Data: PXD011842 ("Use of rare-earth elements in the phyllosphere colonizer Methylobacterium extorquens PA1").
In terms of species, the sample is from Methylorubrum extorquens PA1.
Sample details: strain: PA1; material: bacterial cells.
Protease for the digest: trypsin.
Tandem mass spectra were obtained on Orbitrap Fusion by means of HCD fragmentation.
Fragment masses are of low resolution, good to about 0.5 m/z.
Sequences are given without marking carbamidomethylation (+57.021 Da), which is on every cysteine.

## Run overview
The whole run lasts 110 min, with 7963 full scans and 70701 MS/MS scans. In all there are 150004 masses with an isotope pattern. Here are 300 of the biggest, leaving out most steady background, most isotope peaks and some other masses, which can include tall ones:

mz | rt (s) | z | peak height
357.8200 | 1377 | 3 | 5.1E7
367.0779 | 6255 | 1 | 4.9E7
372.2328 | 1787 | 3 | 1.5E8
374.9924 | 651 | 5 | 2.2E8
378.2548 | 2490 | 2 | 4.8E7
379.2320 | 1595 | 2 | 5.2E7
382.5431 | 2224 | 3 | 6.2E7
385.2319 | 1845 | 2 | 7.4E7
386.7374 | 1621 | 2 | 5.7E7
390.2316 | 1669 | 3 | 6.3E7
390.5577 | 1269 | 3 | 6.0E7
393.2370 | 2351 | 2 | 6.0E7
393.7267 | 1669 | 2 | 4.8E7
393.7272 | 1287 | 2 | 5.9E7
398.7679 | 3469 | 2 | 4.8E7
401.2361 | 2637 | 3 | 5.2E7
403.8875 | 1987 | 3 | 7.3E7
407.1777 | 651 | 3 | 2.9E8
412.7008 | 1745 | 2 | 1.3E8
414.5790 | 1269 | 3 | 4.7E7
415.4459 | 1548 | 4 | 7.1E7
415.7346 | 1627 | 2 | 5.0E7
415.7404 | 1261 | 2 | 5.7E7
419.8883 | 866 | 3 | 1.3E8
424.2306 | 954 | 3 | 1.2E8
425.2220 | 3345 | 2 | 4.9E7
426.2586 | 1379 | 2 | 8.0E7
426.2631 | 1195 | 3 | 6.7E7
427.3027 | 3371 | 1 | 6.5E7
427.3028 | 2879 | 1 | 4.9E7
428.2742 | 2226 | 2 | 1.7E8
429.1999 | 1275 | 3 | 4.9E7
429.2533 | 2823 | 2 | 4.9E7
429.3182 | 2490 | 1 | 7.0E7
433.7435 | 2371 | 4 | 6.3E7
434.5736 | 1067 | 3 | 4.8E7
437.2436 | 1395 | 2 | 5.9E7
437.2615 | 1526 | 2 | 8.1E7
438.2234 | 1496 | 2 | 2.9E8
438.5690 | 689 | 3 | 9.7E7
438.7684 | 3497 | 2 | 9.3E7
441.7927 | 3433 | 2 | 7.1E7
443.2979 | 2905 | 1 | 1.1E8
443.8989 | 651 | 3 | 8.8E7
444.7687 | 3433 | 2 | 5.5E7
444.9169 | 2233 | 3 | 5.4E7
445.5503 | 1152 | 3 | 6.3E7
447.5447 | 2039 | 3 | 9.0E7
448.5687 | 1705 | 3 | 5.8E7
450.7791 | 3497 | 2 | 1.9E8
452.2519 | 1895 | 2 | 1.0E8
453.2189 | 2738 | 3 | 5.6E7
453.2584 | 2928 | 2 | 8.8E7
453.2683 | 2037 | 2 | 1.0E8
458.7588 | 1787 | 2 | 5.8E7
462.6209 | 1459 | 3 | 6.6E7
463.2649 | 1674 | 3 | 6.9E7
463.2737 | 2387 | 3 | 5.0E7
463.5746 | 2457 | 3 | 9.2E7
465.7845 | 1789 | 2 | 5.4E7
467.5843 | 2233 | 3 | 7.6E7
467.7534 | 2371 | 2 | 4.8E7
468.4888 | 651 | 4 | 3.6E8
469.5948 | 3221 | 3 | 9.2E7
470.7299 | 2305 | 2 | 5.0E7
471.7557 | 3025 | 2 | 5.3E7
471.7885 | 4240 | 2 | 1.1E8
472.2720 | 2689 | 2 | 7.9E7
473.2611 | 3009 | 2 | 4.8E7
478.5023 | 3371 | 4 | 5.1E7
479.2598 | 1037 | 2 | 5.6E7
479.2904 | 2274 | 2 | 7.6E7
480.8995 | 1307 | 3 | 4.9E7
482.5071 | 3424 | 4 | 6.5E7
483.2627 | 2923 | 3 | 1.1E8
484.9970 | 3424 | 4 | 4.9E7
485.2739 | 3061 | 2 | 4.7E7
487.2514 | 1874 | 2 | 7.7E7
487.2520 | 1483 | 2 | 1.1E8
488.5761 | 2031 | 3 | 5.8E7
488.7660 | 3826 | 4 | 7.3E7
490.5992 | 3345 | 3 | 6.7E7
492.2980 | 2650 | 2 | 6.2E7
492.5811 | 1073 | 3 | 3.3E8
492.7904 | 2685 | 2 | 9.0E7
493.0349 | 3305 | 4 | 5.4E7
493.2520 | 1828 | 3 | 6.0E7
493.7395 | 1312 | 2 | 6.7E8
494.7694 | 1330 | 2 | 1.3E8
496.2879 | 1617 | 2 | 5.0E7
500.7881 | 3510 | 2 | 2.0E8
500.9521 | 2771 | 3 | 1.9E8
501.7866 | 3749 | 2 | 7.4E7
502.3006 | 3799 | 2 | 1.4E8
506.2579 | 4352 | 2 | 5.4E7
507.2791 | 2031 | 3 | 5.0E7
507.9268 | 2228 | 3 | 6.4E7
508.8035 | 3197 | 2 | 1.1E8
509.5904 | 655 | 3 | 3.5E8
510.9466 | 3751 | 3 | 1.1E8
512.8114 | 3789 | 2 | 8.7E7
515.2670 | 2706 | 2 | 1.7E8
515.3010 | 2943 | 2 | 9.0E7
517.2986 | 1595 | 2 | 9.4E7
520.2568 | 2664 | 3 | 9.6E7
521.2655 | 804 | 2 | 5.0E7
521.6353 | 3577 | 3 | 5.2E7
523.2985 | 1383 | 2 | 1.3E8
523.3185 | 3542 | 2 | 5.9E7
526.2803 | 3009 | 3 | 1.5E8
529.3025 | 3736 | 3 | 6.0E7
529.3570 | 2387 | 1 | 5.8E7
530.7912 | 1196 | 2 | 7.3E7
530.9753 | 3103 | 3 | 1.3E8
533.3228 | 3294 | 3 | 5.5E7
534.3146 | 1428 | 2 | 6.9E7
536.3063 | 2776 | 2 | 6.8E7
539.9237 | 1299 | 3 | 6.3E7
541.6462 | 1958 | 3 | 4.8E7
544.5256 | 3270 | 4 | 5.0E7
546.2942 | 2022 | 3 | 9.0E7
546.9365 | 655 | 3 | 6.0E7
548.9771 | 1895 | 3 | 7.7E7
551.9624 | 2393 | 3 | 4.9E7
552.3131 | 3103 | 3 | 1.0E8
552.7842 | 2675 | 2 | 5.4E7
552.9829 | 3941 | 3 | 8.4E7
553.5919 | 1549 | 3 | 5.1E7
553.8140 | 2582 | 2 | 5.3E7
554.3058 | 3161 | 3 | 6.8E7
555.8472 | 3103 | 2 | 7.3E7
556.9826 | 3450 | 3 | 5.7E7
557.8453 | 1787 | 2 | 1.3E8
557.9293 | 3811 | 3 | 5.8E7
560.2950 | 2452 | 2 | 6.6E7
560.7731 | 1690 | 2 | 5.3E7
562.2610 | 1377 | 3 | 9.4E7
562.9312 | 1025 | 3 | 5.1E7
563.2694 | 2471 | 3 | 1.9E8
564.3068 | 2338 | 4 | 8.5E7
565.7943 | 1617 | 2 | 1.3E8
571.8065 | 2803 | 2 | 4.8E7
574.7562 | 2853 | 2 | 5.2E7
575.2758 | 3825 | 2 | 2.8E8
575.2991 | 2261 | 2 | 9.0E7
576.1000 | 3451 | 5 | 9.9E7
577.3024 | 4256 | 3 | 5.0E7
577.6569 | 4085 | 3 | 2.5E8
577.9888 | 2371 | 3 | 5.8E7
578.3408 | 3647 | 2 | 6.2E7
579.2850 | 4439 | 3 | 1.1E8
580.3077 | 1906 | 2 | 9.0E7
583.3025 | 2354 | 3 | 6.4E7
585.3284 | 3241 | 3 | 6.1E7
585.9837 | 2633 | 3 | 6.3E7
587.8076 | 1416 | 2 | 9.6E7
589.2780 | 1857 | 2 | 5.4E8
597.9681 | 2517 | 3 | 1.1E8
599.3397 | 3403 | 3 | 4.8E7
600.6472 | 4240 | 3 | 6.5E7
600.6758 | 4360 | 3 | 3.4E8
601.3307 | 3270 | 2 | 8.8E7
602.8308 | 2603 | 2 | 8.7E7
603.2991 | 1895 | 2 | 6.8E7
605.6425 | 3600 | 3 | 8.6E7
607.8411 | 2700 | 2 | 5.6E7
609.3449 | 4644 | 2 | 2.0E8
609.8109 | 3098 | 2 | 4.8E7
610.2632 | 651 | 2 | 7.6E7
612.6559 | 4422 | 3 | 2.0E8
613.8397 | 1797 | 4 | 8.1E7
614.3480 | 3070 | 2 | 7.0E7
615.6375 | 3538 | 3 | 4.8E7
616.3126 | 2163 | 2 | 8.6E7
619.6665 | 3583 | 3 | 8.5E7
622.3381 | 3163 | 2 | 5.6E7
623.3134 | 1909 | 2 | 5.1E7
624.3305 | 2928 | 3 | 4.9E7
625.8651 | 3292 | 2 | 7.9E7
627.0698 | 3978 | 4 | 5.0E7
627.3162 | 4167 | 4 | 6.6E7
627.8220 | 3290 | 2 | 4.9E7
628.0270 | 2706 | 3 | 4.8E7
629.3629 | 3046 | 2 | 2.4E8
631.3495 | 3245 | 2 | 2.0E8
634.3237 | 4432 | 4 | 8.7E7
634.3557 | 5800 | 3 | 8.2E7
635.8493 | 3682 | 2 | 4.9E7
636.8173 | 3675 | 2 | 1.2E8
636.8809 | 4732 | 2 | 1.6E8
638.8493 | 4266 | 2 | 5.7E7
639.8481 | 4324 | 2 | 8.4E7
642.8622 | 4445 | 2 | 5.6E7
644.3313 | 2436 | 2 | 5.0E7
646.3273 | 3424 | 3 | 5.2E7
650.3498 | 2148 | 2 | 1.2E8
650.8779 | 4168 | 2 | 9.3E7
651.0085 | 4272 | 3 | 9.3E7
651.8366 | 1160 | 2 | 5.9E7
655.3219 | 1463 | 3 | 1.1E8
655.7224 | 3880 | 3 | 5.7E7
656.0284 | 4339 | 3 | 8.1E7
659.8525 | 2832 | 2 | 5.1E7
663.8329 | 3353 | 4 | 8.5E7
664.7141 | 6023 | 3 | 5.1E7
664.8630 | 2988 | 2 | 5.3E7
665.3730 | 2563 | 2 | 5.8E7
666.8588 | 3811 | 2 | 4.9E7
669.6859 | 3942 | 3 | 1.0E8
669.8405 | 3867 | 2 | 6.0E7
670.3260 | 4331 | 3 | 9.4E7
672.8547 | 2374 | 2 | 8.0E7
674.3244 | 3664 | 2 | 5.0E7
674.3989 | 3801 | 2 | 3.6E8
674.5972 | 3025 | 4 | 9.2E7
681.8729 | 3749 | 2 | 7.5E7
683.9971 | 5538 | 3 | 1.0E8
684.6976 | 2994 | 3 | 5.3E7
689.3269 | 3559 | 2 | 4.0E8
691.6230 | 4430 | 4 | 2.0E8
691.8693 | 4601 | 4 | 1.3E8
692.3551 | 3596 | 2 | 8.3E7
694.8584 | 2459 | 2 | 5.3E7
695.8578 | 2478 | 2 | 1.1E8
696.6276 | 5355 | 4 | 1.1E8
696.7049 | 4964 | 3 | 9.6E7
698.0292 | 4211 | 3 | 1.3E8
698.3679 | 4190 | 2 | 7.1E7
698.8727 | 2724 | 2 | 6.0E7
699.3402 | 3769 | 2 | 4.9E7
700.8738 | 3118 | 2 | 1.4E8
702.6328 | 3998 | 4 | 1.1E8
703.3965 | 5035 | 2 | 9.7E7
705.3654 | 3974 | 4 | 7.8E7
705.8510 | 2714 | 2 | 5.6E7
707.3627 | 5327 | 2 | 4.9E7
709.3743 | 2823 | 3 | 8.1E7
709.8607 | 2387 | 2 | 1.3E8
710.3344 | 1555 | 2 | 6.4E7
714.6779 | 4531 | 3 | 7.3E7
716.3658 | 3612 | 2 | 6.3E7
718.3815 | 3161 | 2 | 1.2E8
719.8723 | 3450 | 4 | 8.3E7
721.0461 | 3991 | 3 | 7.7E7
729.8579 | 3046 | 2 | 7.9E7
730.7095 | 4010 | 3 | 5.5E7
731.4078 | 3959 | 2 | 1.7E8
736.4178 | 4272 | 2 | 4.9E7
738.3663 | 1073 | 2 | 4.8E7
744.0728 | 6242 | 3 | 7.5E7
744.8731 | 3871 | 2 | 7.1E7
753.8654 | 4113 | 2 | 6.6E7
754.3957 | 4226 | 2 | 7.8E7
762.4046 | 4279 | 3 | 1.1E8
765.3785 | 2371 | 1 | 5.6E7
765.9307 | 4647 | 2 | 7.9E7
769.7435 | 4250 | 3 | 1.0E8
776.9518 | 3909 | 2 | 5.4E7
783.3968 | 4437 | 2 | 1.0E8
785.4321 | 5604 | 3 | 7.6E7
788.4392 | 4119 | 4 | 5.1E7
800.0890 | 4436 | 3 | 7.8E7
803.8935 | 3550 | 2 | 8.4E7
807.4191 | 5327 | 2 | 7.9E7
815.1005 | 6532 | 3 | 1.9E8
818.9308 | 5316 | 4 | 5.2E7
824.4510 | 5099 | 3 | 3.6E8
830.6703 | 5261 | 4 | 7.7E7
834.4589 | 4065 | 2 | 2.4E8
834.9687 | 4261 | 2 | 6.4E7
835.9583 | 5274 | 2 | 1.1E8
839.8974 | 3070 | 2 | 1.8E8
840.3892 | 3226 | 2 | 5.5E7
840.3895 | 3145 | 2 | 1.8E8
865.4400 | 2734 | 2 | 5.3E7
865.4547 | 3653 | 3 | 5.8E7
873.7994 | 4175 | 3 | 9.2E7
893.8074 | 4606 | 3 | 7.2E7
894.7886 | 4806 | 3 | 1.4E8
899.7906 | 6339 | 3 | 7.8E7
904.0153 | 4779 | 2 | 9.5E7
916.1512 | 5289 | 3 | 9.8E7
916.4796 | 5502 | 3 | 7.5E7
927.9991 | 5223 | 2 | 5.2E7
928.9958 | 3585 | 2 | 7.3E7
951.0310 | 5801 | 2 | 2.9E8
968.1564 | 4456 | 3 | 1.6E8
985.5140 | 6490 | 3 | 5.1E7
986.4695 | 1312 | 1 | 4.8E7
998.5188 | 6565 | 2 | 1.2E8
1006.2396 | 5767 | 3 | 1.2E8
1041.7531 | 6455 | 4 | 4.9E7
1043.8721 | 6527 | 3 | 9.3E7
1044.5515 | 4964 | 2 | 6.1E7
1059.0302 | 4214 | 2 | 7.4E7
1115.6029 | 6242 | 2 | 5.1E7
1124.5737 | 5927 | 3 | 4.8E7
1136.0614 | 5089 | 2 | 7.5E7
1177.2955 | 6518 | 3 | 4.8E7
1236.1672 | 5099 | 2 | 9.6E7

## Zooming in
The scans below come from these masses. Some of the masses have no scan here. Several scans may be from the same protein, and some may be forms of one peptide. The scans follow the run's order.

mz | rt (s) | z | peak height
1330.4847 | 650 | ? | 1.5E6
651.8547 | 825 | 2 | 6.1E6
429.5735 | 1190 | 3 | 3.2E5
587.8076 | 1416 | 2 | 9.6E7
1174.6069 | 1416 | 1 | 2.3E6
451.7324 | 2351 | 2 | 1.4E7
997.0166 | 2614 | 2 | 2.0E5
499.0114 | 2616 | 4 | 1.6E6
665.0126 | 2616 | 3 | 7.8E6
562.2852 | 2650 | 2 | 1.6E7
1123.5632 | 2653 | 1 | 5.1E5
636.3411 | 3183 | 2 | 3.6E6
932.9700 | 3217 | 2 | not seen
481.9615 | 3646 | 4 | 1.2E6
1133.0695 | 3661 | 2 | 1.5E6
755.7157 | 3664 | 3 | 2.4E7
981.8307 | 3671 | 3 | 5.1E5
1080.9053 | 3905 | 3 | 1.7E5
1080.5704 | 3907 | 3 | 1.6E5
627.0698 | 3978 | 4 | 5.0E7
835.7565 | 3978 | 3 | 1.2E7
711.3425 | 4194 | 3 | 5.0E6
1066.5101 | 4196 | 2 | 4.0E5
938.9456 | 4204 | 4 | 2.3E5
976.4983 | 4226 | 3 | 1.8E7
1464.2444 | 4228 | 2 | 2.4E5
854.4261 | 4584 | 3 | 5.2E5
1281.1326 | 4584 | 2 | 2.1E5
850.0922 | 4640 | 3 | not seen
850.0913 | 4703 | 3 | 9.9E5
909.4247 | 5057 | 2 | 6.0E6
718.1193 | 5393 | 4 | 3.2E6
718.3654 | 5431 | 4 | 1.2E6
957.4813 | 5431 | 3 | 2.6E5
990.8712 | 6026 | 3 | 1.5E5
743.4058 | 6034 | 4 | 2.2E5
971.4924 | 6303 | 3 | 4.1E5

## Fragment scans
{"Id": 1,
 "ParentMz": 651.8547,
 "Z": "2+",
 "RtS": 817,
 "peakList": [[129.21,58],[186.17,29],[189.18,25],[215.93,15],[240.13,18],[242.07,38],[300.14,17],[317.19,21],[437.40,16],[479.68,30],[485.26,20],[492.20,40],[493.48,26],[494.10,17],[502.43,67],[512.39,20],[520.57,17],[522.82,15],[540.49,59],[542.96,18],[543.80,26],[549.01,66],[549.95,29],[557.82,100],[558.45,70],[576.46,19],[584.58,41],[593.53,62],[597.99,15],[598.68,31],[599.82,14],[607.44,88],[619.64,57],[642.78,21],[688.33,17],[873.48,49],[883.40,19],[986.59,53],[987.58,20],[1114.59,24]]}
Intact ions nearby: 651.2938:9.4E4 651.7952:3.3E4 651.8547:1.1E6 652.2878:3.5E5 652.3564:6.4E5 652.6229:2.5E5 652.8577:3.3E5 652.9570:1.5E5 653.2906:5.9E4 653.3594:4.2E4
Possible identities:
  KSGKESAGQLQVA - 0.99
Peak assignments: 557.82 is b11++, 607.44 is b12++, 558.45 is y5, 986.59 is b10, 873.48 is b9, 189.18 is y2, 1114.59 is b11, 642.78 is parent-H2O++, 317.19 is y3, 512.39 is b5-H2O, 987.58 is b10 isotope, 494.10 is b10++, 300.14 is y3-NH3 or b6-H2O++, 688.33 is b7, 437.40 is b9++

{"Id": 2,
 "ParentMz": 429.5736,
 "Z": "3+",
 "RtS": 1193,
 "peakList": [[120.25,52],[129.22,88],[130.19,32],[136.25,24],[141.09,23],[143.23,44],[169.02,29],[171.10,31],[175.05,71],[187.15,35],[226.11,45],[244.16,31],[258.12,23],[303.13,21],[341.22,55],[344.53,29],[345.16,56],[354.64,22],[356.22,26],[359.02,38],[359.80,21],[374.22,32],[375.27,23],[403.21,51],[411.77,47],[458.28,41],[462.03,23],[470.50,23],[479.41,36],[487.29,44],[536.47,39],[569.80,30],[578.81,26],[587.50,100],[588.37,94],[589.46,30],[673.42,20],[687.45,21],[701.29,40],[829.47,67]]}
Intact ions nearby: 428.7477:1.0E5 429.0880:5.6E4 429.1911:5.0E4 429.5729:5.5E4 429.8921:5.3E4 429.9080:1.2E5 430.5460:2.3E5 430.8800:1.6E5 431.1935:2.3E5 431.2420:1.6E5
Possible identities:
  LTDKQNEIAVR - 0.99
Peak assignments: 587.50 is y10++ or y5, 175.05 is y1, 829.47 is y7 or b7, 345.16 is y3, 458.28 is y4 or b4, 701.29 is y6, 479.41 is y8++, 187.15 is a2, 578.81 is y10-NH3++ or y10-H2O++, 470.50 is y8-H2O++

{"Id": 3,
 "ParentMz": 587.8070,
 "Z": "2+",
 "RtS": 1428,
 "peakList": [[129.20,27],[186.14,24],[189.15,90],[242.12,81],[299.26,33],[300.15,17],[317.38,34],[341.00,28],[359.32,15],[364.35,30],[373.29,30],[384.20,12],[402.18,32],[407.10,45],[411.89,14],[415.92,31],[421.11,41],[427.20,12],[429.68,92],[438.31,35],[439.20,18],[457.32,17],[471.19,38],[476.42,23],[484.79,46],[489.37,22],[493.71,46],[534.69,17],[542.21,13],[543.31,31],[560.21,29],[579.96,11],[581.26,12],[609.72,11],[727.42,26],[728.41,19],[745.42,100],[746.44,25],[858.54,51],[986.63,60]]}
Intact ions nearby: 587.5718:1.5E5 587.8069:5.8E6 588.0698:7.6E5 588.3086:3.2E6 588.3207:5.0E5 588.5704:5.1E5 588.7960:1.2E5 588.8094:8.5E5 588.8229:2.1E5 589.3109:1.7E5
Relative to scan 1, this peptide measures about 128.10 Da lighter. Shared peaks include that scan's y2 and y3. Moved by the same mass, divided by the ion's charge: scan 1's b7 to 560.21 (b6 here), b9 to 745.42 (b8 here), b9++ to 373.29 (b8++ here), b10 to 858.54 (b9 here), b11 to 986.63 (b10 here).
Possible identities:
  SGKESAGQLQVA - 0.99
Peak assignments: 745.42 is b8, 189.15 is y2, 986.63 is b10, 858.54 is b9, 471.19 is b5-H2O, 317.38 is y3, 299.26 is y3-H2O, 402.18 is b4, 543.31 is b11++ or b6-NH3, 373.29 is b8++, 560.21 is b6, 727.42 is b8-H2O, 746.44 is b8 isotope, 489.37 is b5, 542.21 is b6-H2O, 384.20 is b4-H2O

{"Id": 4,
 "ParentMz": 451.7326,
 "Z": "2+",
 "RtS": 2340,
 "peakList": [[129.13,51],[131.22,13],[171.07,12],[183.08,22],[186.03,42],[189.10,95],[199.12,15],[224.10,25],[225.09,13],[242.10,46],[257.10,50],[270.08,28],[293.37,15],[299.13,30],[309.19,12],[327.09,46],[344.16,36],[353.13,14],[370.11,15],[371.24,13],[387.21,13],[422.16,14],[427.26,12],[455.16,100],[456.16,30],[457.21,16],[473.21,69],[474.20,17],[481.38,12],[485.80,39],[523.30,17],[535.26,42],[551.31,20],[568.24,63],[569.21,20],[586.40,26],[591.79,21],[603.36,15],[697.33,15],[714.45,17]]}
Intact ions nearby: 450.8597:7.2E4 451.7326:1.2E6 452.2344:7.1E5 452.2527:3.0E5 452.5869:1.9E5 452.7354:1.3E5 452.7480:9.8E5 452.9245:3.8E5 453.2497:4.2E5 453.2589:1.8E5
Relative to scan 3, the neutral mass is about 272.15 Da lighter. Moved by the same mass: that scan's b8 to 473.21 (b5 here), b9 to 586.40 (b6 here), b10 to 714.45 (b7 here).
Possible identities:
  ESAGQLQVA - 0.80
Peak assignments: 455.16 is b5-H2O, 189.10 is y2 or a2, 473.21 is b5, 568.24 is b6-H2O, 327.09 is b4-H2O, 456.16 is b5-H2O isotope, 299.13 is y3-H2O, 270.08 is b3-H2O, 586.40 is b6, 569.21 is b6-H2O isotope, 474.20 is b5 isotope, 714.45 is b7, 199.12 is b2-H2O, 697.33 is b7-NH3, 171.07 is y2-H2O

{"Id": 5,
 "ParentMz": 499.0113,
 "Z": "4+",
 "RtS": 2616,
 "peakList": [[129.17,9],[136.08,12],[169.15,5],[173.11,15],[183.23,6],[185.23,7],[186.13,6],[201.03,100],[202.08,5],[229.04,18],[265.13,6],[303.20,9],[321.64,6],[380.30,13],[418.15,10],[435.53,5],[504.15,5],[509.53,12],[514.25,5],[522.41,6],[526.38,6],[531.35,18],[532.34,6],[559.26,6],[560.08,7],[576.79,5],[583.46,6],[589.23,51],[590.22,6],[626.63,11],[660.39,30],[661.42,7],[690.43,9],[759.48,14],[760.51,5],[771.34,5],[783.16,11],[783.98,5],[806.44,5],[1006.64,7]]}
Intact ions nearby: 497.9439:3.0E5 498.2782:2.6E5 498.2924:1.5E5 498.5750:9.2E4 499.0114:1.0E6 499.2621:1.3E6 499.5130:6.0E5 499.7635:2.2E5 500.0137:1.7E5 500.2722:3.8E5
Possible identities:
  DLAEGQKVTYEVEIDRK - 0.99
Peak assignments: 201.03 is a2, 589.23 is y15+++, 660.39 is y5, 229.04 is b2, 531.35 is y4, 759.48 is y6, 380.30 is y6++, 136.08 is imm. Y, 783.16 is y13++, 626.63 is y10++ or y16+++, 418.15 is y3, 303.20 is y2, 129.17 is y1-H2O, 690.43 is y11++, 661.42 is y5 isotope, 532.34 is y4 isotope, 526.38 is y8++, 760.51 is y6 isotope, 576.79 is y9++, 514.25 is y4-NH3

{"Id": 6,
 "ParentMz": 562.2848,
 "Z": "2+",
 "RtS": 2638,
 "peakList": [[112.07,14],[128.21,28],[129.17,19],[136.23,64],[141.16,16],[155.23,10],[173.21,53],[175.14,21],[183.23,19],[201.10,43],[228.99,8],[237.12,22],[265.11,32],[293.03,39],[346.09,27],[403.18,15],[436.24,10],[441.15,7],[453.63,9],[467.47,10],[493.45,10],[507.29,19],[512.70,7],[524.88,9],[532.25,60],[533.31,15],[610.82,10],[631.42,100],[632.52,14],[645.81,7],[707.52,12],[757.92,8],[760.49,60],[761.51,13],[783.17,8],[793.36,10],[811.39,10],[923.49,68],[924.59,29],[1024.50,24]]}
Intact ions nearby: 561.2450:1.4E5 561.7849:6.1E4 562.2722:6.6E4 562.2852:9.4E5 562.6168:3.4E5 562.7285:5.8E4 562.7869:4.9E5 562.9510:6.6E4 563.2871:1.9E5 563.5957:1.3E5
Possible identities:
  VTYEVEIDR - 0.99
Peak assignments: 631.42 is y5, 923.49 is y7, 136.23 is imm. Y, 532.25 is y4, 760.49 is y6, 173.21 is a2, 201.10 is b2, 924.59 is y7 isotope, 346.09 is b3-H2O, 1024.50 is y8, 175.14 is y1, 183.23 is b2-H2O, 533.31 is y4 isotope, 403.18 is y3, 632.52 is y5 isotope, 761.51 is y6 isotope, 512.70 is y8++

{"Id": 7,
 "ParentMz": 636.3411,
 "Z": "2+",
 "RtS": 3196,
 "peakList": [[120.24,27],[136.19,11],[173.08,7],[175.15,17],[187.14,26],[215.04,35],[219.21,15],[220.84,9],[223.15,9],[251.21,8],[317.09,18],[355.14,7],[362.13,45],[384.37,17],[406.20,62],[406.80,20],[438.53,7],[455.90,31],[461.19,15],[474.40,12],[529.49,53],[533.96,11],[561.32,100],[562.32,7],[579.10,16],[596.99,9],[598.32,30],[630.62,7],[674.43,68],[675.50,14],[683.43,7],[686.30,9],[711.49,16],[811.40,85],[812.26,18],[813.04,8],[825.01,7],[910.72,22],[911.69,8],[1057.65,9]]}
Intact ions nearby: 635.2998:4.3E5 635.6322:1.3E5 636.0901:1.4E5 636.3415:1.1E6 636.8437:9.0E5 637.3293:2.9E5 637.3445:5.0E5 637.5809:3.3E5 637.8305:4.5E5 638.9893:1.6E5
Possible identities:
  DVFVHISAVER - 0.99
Peak assignments: 561.32 is y5, 811.40 is y7, 674.43 is y6, 406.20 is y7++, 529.49 is y9++, 362.13 is b3, 215.04 is b2, 455.90 is y8++, 598.32 is b5, 120.24 is imm. F, 187.14 is a2, 910.72 is y8, 812.26 is y7 isotope, 175.15 is y1, 579.10 is y10++, 711.49 is b6, 461.19 is b4, 675.50 is y6 isotope, 474.40 is y4, 1057.65 is y9, 911.69 is y8 isotope, 683.43 is a6, 562.32 is y5 isotope

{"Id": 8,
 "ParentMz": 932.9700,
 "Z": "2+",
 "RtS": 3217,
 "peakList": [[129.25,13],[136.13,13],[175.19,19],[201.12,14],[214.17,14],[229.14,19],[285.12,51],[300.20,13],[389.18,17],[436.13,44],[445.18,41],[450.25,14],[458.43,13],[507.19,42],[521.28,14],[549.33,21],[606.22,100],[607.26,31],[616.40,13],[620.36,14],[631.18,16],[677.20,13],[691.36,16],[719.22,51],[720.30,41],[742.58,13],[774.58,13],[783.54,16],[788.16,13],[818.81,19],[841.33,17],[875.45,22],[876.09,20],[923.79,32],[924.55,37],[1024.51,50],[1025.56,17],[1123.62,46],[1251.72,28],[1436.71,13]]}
Against scan 5, this peptide measures about 128.09 Da lighter. Shared peaks include scan 5's b2. Moved by the same mass, divided by the ion's charge: that scan's y2 to 175.19 (y1 here), y6 to 631.18 (y5 here), y13++ to 719.22 (y12++ here).
Possible identities:
  DLAEGQKVTYEVEIDR - 0.99
Peak assignments: 719.22 is y12++, 1024.51 is y8, 1123.62 is y9, 923.79 is parent-H2O++, 1251.72 is y10, 875.45 is y15++, 229.14 is b2, 175.19 is y1, 818.81 is y14++, 841.33 is b8, 1025.56 is y8 isotope, 631.18 is y5, 783.54 is y13++, 201.12 is a2, 300.20 is b3, 774.58 is y13-H2O++, 136.13 is imm. Y, 1436.71 is y12

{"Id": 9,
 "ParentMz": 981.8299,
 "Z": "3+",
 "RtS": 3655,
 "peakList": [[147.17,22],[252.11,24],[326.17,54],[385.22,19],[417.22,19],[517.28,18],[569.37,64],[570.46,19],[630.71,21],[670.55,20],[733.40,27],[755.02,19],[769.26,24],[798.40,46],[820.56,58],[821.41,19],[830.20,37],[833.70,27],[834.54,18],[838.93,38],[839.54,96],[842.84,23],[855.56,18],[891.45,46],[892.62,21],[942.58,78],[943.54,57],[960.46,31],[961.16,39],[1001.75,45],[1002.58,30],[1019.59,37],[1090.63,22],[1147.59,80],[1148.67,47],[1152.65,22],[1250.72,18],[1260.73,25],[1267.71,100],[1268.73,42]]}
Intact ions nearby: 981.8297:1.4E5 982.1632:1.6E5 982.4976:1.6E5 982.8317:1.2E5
Possible identities:
  RVEAITQGSPLDPATM(ox)IGAQASSEQLEK - 0.99
Peak assignments: 1267.71 is b12, 1147.59 is y11, 942.58 is b9, 569.37 is b5, 820.56 is y7, 943.54 is b9 isotope, 1148.67 is y11 isotope, 891.45 is y8, 798.40 is b7, 1001.75 is y19++, 1268.73 is b12 isotope, 838.93 is y16++, 1019.59 is y9, 733.40 is y6, 833.70 is b16-H2O++, 1260.73 is y12, 769.26 is b15++, 842.84 is b16++, 147.17 is y1, 1090.63 is y10, 1152.65 is b11, 892.62 is y8 isotope, 630.71 is y12++, 670.55 is b6, 385.22 is b3, 821.41 is y7 isotope, 570.46 is b5 isotope, 755.02 is y14++, 1250.72 is b12-NH3, 855.56 is b8, 517.28 is y4

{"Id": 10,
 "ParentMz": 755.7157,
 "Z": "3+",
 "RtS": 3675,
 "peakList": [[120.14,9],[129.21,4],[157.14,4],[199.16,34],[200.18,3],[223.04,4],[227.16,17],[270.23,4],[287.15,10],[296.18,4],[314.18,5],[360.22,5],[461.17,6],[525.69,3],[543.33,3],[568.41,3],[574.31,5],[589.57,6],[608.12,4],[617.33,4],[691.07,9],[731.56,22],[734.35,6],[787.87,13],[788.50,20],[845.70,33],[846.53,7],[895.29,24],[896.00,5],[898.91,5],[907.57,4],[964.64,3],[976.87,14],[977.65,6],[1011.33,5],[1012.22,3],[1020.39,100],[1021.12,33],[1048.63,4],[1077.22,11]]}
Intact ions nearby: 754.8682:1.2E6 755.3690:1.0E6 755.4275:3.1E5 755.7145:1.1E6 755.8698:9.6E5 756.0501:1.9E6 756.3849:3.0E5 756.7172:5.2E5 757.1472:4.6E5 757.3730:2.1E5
Possible identities:
  ILSYVDIGRQEGAECLTGGAR - 0.99
Peak assignments: 1020.39 is y19++, 199.16 is a2, 845.70 is y16++, 895.29 is y17++, 731.56 is y14++, 227.16 is b2, 976.87 is y18++, 787.87 is y15++, 461.17 is y5, 734.35 is y7, 314.18 is b3, 574.31 is y6, 360.22 is y4, 296.18 is b3-H2O, 157.14 is y1-H2O

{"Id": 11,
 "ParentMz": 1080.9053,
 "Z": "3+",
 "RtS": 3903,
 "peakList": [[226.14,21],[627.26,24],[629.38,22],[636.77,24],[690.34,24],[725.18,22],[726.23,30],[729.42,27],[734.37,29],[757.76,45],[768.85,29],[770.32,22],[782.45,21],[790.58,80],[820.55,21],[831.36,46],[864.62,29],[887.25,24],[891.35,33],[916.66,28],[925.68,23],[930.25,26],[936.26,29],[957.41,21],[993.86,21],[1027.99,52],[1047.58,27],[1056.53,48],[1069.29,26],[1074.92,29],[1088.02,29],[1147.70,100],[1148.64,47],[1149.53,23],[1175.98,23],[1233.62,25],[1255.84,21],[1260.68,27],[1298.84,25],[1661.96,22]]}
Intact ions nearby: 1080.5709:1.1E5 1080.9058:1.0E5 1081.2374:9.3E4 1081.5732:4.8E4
Possible identities:
  AIKRVEAITQGSPLDPATMIGAQASSEQLEK picked at isotope +1 - 0.85
  AIKRVEAITQ(deam)GSPLDPATMIGAQASSEQLEK - 0.05
Peak assignments (top candidate): 1147.70 is y11, 790.58 is b15++, 1027.99 is y20-H2O++, 1148.64 is y11 isotope, 831.36 is y16++, 891.35 is y8, 864.62 is b8-NH3, 1074.92 is parent-H2O+++, 936.26 is y18-H2O++, 1260.68 is y12, 629.38 is y5-NH3, 782.45 is y15++, 820.55 is y7, 993.86 is y19++

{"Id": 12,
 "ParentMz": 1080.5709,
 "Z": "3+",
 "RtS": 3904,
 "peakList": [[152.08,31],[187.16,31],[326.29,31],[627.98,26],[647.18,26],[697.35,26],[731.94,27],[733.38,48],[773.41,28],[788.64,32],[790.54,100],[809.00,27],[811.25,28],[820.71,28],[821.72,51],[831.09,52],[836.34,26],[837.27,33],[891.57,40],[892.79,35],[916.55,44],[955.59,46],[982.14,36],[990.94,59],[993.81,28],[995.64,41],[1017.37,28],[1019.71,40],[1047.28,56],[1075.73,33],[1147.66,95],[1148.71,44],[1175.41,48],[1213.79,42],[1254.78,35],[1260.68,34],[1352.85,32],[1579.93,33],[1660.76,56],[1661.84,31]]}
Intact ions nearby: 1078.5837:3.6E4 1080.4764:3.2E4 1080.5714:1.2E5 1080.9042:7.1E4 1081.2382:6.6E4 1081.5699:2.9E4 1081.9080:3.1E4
Compared with scan 9, the neutral mass is about 296.22 Da heavier. Shared peaks include that scan's y6, y7, y8, y9, y11 and y12. Shifted by that mass, divided by the ion's charge: scan 9's b16++ to 990.94 (b19++ here).
Possible identities:
  AIKRVEAITQGSPLDPATMIGAQASSEQLEK - 0.90
Peak assignments: 790.54 is b15++, 1147.66 is y11, 990.94 is b19++, 1660.76 is y16, 1047.28 is b20++, 831.09 is y16++, 1175.41 is b23++, 733.38 is y6, 1148.71 is y11 isotope, 1019.71 is y9, 891.57 is y8, 1254.78 is b12, 1260.68 is y12, 1075.73 is b21++, 1579.93 is b15, 1661.84 is y16 isotope, 820.71 is y7, 773.41 is y15-H2O++, 993.81 is y19++, 627.98 is b12++, 697.35 is b6

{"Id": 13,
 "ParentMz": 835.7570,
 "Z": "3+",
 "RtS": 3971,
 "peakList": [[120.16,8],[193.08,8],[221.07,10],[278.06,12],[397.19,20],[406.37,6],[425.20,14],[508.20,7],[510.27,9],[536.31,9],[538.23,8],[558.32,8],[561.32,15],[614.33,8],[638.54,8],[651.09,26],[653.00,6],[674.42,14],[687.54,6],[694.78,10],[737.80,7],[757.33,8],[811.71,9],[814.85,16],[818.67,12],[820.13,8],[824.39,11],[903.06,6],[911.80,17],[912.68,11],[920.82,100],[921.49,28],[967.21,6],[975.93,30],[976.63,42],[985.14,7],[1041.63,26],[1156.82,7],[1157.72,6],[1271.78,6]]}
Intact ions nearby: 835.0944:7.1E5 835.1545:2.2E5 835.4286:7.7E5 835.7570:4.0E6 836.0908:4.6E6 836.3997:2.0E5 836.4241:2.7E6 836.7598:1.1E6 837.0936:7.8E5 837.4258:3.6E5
Against scan 7, this peptide measures about 1233.58 Da heavier. Recurring here: that scan's y5, y6 and y7++.
Possible identities:
  GYGFIQPDNGGKDVFVHISAVER - 0.99
Peak assignments: 920.82 is y17++, 975.93 is y18-H2O++ or y18-NH3++, 397.19 is a4, 814.85 is y15++, 561.32 is y5, 425.20 is b4, 674.42 is y6, 278.06 is b3, 694.78 is y19+++, 221.07 is b2, 510.27 is a5, 193.08 is a2, 120.16 is imm. F, 538.23 is b5, 757.33 is y14++, 614.33 is y17+++, 1156.82 is y10, 1271.78 is y11, 1157.72 is y10 isotope, 406.37 is y7++

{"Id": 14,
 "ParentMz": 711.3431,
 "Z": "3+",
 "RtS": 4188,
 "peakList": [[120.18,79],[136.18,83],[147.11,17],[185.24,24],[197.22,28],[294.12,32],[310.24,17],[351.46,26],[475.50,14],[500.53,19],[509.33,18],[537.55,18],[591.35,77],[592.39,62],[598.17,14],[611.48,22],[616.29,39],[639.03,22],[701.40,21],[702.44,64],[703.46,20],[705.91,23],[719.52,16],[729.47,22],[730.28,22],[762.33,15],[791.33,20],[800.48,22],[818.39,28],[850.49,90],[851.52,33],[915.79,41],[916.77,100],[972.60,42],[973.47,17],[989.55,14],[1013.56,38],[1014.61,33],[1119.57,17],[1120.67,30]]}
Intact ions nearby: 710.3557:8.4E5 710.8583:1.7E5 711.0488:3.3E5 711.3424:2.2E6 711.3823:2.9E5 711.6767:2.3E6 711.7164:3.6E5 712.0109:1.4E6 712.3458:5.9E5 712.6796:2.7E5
Possible identities:
  GTREGDLADGFYMQPTVFK - 0.99
Peak assignments: 850.49 is y7, 136.18 is imm. Y, 120.18 is imm. F, 591.35 is y5, 702.44 is y12++, 972.60 is b10, 616.29 is b6, 1013.56 is y8, 851.52 is y7 isotope, 294.12 is y2, 197.22 is y3++, 729.47 is b7, 800.48 is b8, 701.40 is y6-H2O or a7, 147.11 is y1, 973.47 is b10 isotope, 1119.57 is b11, 719.52 is y6, 762.33 is b14-H2O++, 598.17 is b6-H2O

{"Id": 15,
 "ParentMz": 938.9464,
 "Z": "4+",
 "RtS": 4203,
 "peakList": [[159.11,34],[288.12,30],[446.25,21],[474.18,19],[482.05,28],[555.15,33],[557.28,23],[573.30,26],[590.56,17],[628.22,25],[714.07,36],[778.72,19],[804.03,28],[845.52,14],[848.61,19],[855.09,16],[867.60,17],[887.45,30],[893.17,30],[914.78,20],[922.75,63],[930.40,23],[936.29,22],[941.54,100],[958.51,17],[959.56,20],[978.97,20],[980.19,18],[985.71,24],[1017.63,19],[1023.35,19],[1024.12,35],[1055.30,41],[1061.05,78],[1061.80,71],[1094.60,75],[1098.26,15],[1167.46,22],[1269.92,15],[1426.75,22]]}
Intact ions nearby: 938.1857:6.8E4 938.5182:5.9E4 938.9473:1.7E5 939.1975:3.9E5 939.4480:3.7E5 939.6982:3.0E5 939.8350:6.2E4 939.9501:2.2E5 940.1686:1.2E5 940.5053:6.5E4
Possible identities:
  TADWVIDMGPEGGDGGGRVVAQGTPEEIAASTASHTGR - 0.90
Peak assignments: 159.11 is imm. W, 288.12 is b3, 887.45 is y9, 573.30 is b5, 628.22 is y6, 985.71 is b20++, 557.28 is y5, 936.29 is b19++, 1426.75 is y14, 446.25 is a4, 474.18 is b4, 1023.35 is y32+++, 958.51 is y10, 1269.92 is y27++, 1098.26 is y22++

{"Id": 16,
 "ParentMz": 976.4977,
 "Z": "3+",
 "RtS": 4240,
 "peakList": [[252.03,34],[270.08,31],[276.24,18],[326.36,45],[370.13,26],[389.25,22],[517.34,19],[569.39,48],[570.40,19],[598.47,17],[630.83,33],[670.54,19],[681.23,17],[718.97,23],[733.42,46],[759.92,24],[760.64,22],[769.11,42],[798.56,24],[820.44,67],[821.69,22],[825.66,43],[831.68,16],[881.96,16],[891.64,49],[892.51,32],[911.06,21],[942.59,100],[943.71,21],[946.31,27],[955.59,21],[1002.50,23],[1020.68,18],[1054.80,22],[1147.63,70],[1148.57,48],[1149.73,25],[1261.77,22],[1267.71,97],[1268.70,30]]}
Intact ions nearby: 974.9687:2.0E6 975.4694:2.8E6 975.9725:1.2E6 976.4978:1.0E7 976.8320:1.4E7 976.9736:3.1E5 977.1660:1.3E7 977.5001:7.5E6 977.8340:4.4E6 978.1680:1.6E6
Against scan 9, this peptide measures about 16.00 Da lighter. Recurring here: scan 9's b9, b12, b15++, y4, y6, y7, y11 and y12++.
Possible identities:
  RVEAITQGSPLDPATMIGAQASSEQLEK - 0.99
Peak assignments: 942.59 is b9, 1267.71 is b12, 1147.63 is y11, 820.44 is y7, 569.39 is b5, 1148.57 is y11 isotope, 733.42 is y6, 825.66 is b16-H2O++, 769.11 is b15++, 630.83 is y12++, 1268.70 is b12 isotope, 946.31 is b19-H2O++, 798.56 is b7, 759.92 is b15-H2O++, 1002.50 is y9-NH3, 389.25 is y3, 1054.80 is b21++, 943.71 is b9 isotope, 670.54 is b6, 570.40 is b5 isotope, 517.34 is y4, 276.24 is y2, 881.96 is b17-H2O++

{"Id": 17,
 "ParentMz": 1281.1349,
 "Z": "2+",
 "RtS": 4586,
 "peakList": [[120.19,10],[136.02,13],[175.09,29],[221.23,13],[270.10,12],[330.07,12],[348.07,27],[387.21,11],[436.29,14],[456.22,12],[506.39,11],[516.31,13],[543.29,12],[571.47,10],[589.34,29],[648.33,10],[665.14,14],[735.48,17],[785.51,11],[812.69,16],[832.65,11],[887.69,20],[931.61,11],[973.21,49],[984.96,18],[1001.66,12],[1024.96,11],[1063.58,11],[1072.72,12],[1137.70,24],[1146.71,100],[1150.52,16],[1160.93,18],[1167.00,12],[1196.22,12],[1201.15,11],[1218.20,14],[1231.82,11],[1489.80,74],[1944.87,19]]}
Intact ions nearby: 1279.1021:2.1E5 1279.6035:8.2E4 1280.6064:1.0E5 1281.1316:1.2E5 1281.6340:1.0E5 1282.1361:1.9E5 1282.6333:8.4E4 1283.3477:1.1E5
Possible identities:
  VGIPYSPATGEPIESQTVSQMVDR - 0.90
Peak assignments: 1146.71 is y21++, 1489.80 is y13, 973.21 is y18++, 589.34 is a6, 175.09 is y1, 1137.70 is y21-H2O++, 1944.87 is y18, 735.48 is y6, 1150.52 is y10, 136.02 is imm. Y, 1072.72 is b11, 270.10 is b3, 785.51 is b8, 1063.58 is y9, 1231.82 is y23++, 648.33 is y5

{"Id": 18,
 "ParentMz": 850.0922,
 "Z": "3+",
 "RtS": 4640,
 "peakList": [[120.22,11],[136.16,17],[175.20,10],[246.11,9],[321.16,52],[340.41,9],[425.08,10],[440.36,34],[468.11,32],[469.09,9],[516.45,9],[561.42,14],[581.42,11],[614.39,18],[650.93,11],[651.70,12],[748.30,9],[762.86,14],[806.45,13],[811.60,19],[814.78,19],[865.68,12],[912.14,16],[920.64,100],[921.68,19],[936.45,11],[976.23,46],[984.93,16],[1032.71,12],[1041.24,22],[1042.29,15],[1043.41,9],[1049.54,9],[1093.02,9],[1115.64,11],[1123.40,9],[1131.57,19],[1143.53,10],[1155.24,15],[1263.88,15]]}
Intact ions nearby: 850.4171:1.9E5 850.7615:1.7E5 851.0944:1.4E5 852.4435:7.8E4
Against scan 13, this peptide measures about 43.01 Da heavier. Recurring here: that scan's y5, y15++, y17++ and y17+++. Shifted by that mass: scan 13's b3 to 321.16, b4 to 468.11, b5 to 581.42.
Possible identities:
  (carb)-GYGFIQPDNGGKDVFVHISAVER - 0.85
Peak assignments: 920.64 is y17++, 321.16 is b3, 440.36 is a4, 468.11 is b4, 1041.24 is y19++, 814.78 is y15++, 811.60 is y7, 1131.57 is b11-H2O, 614.39 is y17+++, 136.16 is imm. Y, 984.93 is y18++, 762.86 is y21+++, 561.42 is y5, 806.45 is b7, 120.22 is imm. F, 581.42 is b5, 175.20 is y1, 1143.53 is y21++, 246.11 is b2-H2O, 469.09 is b4 isotope, 1123.40 is b21++

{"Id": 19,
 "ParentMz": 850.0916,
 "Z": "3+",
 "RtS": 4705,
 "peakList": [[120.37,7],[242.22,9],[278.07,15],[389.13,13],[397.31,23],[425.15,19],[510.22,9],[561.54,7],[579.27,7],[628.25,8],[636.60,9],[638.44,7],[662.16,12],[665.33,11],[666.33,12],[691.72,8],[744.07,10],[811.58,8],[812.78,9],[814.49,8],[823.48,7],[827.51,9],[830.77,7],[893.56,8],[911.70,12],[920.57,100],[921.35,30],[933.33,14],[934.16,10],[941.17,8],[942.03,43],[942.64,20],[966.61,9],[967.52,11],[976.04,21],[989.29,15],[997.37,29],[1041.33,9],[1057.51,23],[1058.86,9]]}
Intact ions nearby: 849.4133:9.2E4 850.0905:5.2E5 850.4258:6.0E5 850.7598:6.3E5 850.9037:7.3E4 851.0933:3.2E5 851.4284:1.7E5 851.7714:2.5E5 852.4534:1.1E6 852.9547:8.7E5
Possible identities: unknown

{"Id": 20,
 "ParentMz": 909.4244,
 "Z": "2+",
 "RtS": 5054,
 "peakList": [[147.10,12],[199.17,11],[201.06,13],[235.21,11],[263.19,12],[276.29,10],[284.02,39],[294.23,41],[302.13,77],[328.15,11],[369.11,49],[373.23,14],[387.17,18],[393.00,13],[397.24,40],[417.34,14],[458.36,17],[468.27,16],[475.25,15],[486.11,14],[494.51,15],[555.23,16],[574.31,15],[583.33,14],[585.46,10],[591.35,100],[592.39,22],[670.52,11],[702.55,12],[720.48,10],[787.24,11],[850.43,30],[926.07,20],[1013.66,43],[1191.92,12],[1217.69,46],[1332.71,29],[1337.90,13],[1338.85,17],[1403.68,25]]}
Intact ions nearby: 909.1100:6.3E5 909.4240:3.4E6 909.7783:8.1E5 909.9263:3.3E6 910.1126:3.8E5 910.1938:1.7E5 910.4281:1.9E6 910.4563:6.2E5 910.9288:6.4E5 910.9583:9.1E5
Compared with scan 14, this peptide measures about 314.17 Da lighter. The peaks in common include that scan's y1, y2, y5, y7, y8 and y12++. Shifted by that mass: scan 14's b6 to 302.13 (b3 here), b8 to 486.11 (b5 here).
Possible identities:
  EGDLADGFYMQPTVFK - 0.99
Peak assignments: 591.35 is y5, 302.13 is b3, 1217.69 is y10, 1013.66 is y8, 294.23 is y2, 397.24 is b4-H2O, 284.02 is b3-H2O, 850.43 is y7, 1332.71 is y11, 1403.68 is y12, 592.39 is y5 isotope, 387.17 is a4, 458.36 is a5, 468.27 is b5-H2O, 494.51 is y4, 574.31 is y5-NH3, 583.33 is b6-H2O, 486.11 is b5, 147.10 is y1, 702.55 is y12++, 276.29 is y2-H2O

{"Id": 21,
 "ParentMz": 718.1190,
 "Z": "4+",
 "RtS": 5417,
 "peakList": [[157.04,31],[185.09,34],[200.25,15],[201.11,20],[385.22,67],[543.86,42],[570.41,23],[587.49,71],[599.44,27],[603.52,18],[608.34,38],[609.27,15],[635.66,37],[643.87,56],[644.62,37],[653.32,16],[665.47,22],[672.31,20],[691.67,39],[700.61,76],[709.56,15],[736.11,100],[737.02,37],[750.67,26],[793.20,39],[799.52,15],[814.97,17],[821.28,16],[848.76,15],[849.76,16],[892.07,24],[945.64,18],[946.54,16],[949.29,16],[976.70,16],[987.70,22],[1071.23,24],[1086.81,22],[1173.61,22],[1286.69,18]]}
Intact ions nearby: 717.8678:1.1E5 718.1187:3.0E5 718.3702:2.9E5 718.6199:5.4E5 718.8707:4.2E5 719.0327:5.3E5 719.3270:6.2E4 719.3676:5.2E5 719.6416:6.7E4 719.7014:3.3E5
Possible identities:
  IADRMEDNLDLIALAETWDNGKPIR - 0.99
Peak assignments: 736.11 is y13++ or b13++, 700.61 is y12++ or b12++, 587.49 is b5 or b10++, 385.22 is y3, 643.87 is b11++ or y11++, 543.86 is y9++, 691.67 is b12-H2O++ or y12-H2O++, 608.34 is y10++, 185.09 is b2, 157.04 is a2 or y1-H2O, 570.41 is y5, 1173.61 is b10, 1086.81 is y9, 1286.69 is y11 or b11, 945.64 is b8, 799.52 is y7

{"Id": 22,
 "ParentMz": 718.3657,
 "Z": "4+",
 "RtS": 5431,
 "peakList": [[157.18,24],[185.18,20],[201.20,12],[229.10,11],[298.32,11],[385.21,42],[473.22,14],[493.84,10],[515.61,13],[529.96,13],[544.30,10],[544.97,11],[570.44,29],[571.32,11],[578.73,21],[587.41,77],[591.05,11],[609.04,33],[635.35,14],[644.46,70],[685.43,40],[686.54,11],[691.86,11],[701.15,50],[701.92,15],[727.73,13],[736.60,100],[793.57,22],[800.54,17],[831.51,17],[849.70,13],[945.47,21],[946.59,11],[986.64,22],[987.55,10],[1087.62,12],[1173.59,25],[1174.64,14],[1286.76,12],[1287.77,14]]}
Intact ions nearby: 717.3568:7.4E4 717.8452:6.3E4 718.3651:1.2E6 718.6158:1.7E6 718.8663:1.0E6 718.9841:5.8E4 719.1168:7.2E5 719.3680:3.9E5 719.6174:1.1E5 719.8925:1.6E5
Compared with scan 21, the neutral mass is about 0.99 Da heavier. Shared peaks include that scan's b2, b8, b10, y3, y5 and y9++.
Possible identities:
  IADRMEDNLDLIALAETWDN(deam)GKPIR - 0.98
Peak assignments: 736.60 is y13++, 587.41 is b5 or b10++, 701.15 is y12++, 385.21 is y3, 685.43 is y6, 609.04 is y10++, 570.44 is y5, 1173.59 is b10, 157.18 is a2 or y1-H2O, 986.64 is y8, 945.47 is b8, 185.18 is b2, 831.51 is b7, 800.54 is y7, 1287.77 is y11, 1174.64 is b10 isotope, 473.22 is b8++, 849.70 is y15++, 529.96 is b9++, 1087.62 is y9, 686.54 is y6 isotope, 571.32 is y5 isotope, 946.59 is b8 isotope, 544.30 is y9++, 493.84 is y8++, 987.55 is y8 isotope

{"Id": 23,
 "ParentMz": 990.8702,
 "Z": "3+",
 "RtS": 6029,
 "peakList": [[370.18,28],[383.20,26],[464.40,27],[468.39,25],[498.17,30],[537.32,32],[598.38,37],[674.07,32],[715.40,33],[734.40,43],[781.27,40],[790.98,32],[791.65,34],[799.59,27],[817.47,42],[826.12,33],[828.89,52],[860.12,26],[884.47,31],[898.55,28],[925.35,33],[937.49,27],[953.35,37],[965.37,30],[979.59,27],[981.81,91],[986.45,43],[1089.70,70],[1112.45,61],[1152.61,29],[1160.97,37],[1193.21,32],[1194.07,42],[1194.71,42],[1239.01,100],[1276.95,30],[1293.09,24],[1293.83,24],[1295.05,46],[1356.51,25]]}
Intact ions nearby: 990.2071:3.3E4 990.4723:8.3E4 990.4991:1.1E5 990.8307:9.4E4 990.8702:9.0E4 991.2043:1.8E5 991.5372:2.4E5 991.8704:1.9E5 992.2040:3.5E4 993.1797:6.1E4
Possible identities:
  LMEVLHELVDQGNTVVVIEHNLEVIK - 0.90
Peak assignments: 981.81 is y8, 828.89 is b22+++, 1194.07 is y10, 598.38 is y16+++, 715.40 is y6, 1193.21 is y21++, 965.37 is b8, 937.49 is a8, 1356.51 is b24++, 1293.09 is y11

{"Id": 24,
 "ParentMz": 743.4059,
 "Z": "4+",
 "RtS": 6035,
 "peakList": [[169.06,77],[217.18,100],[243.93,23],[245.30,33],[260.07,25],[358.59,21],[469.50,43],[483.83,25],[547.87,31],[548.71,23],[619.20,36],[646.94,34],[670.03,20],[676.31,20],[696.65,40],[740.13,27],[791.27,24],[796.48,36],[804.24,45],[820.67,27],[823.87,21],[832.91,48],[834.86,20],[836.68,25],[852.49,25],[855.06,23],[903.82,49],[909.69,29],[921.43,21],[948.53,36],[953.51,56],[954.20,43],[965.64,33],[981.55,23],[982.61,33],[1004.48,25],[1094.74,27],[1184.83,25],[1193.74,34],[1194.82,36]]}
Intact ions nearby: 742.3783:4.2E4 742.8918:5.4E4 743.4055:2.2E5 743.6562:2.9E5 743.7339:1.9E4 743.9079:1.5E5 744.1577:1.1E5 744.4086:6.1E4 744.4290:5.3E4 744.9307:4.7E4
Same neutral mass as scan 23, in a different charge state and at about the same time. Recurring here: that scan's b8, y8 and y10.
Possible identities:
  LMEVLHELVDQGNTVVVIEHNLEVIK - 0.99
Peak assignments: 217.18 is a2, 953.51 is y25+++, 832.91 is y15++, 804.24 is y14++, 954.20 is y17++, 696.65 is y12++, 1193.74 is y10, 646.94 is y11++, 965.64 is b8, 245.30 is b2, 547.87 is y9++, 909.69 is y24+++, 740.13 is b13++, 1094.74 is y9, 852.49 is b7, 981.55 is y8, 358.59 is y6++

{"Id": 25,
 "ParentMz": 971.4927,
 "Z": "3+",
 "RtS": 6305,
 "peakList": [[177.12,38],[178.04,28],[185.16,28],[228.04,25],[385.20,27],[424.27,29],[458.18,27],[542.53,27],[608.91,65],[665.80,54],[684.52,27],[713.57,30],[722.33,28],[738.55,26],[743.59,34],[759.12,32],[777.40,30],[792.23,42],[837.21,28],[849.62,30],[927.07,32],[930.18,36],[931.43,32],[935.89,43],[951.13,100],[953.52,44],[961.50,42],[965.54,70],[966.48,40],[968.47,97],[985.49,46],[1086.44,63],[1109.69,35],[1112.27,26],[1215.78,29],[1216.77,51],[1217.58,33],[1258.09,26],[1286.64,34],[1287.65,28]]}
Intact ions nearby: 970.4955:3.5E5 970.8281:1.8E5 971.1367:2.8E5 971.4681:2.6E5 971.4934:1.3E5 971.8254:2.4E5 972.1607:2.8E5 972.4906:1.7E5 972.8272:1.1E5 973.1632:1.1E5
Possible identities: no peptide assigned

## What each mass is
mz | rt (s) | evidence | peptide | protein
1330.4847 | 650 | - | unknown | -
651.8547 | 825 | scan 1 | KSGKESAGQLQVA | Cold-shock DNA-binding domain protein (A0A2N9AW19)
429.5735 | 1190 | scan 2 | LTDKQNEIAVR | uvrA
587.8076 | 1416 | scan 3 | SGKESAGQLQVA | Cold-shock DNA-binding domain protein (A0A2N9AW19)
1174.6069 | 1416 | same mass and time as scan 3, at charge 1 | SGKESAGQLQVA | Cold-shock DNA-binding domain protein (A0A2N9AW19)
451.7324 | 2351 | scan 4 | ESAGQLQVA (uncertain) | Cold-shock DNA-binding domain protein (A0A2N9AW19), if the peptide is right
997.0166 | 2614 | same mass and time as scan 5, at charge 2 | DLAEGQKVTYEVEIDRK | Cold-shock DNA-binding domain protein (A0A2N9AW19)
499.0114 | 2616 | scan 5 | DLAEGQKVTYEVEIDRK | Cold-shock DNA-binding domain protein (A0A2N9AW19)
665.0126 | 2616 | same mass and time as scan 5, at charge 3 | DLAEGQKVTYEVEIDRK | Cold-shock DNA-binding domain protein (A0A2N9AW19)
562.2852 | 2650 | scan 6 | VTYEVEIDR | Cold-shock DNA-binding domain protein (A0A2N9AW19)
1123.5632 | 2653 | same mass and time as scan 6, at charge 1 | VTYEVEIDR | Cold-shock DNA-binding domain protein (A0A2N9AW19)
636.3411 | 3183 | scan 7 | DVFVHISAVER | Cold-shock DNA-binding domain protein (A0A2N9AW19)
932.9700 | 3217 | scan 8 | DLAEGQKVTYEVEIDR | Cold-shock DNA-binding domain protein (A0A2N9AW19)
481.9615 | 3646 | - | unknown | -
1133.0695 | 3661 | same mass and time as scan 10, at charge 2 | ILSYVDIGRQEGAECLTGGAR | aldA
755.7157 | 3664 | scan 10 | ILSYVDIGRQEGAECLTGGAR | aldA
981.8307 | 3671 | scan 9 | RVEAITQGSPLDPATM(ox)IGAQASSEQLEK | aldA
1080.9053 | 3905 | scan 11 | AIKRVEAITQGSPLDPATMIGAQASSEQLEK picked at isotope +1 | aldA
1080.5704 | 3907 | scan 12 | AIKRVEAITQGSPLDPATMIGAQASSEQLEK | aldA
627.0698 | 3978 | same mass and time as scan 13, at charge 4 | GYGFIQPDNGGKDVFVHISAVER | Cold-shock DNA-binding domain protein (A0A2N9AW19)
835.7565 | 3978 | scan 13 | GYGFIQPDNGGKDVFVHISAVER | Cold-shock DNA-binding domain protein (A0A2N9AW19)
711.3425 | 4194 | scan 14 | GTREGDLADGFYMQPTVFK | aldA
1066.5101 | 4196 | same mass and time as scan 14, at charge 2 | GTREGDLADGFYMQPTVFK | aldA
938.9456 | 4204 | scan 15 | TADWVIDMGPEGGDGGGRVVAQGTPEEIAASTASHTGR | uvrA
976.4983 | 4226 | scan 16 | RVEAITQGSPLDPATMIGAQASSEQLEK | aldA
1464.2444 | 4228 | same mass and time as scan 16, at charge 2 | RVEAITQGSPLDPATMIGAQASSEQLEK | aldA
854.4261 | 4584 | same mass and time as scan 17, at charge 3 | VGIPYSPATGEPIESQTVSQMVDR | uvrA
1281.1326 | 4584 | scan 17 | VGIPYSPATGEPIESQTVSQMVDR | uvrA
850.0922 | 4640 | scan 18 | (carb)-GYGFIQPDNGGKDVFVHISAVER | Cold-shock DNA-binding domain protein (A0A2N9AW19)
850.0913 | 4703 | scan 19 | unknown | -
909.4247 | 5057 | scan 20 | EGDLADGFYMQPTVFK | aldA
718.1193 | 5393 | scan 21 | IADRMEDNLDLIALAETWDNGKPIR | aldA
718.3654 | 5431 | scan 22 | IADRMEDNLDLIALAETWDN(deam)GKPIR | aldA
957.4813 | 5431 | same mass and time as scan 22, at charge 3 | IADRMEDNLDLIALAETWDN(deam)GKPIR | aldA
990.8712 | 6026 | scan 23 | LMEVLHELVDQGNTVVVIEHNLEVIK | uvrA
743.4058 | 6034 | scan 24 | LMEVLHELVDQGNTVVVIEHNLEVIK | uvrA
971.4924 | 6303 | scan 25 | unknown | -

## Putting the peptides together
- Scans 1, 3, 5, 6, 7, 8, 13 and 18: 7 peptides of Cold-shock DNA-binding domain protein (TK0001_4950, A0A2N9AW19, Methylorubrum extorquens). These scans cover residues 141-163 and 168-196 of its 196 residues. Scan 4 may belong here too.
- Scans 2, 15, 17, 23 and 24: 4 peptides of UvrABC system protein A (uvrA, B7L1B3, Methylorubrum extorquens). These scans cover residues 155-178, 493-503 and 914-977 of its 1025 residues.
- Scans 9, 10, 11, 12, 14, 16, 20, 21 and 22: 6 peptides of Aldehyde dehydrogenase (aldA, A0A1S1P1Q5, Methylorubrum extorquens). These scans cover residues 88-112 and 322-392 of its 507 residues.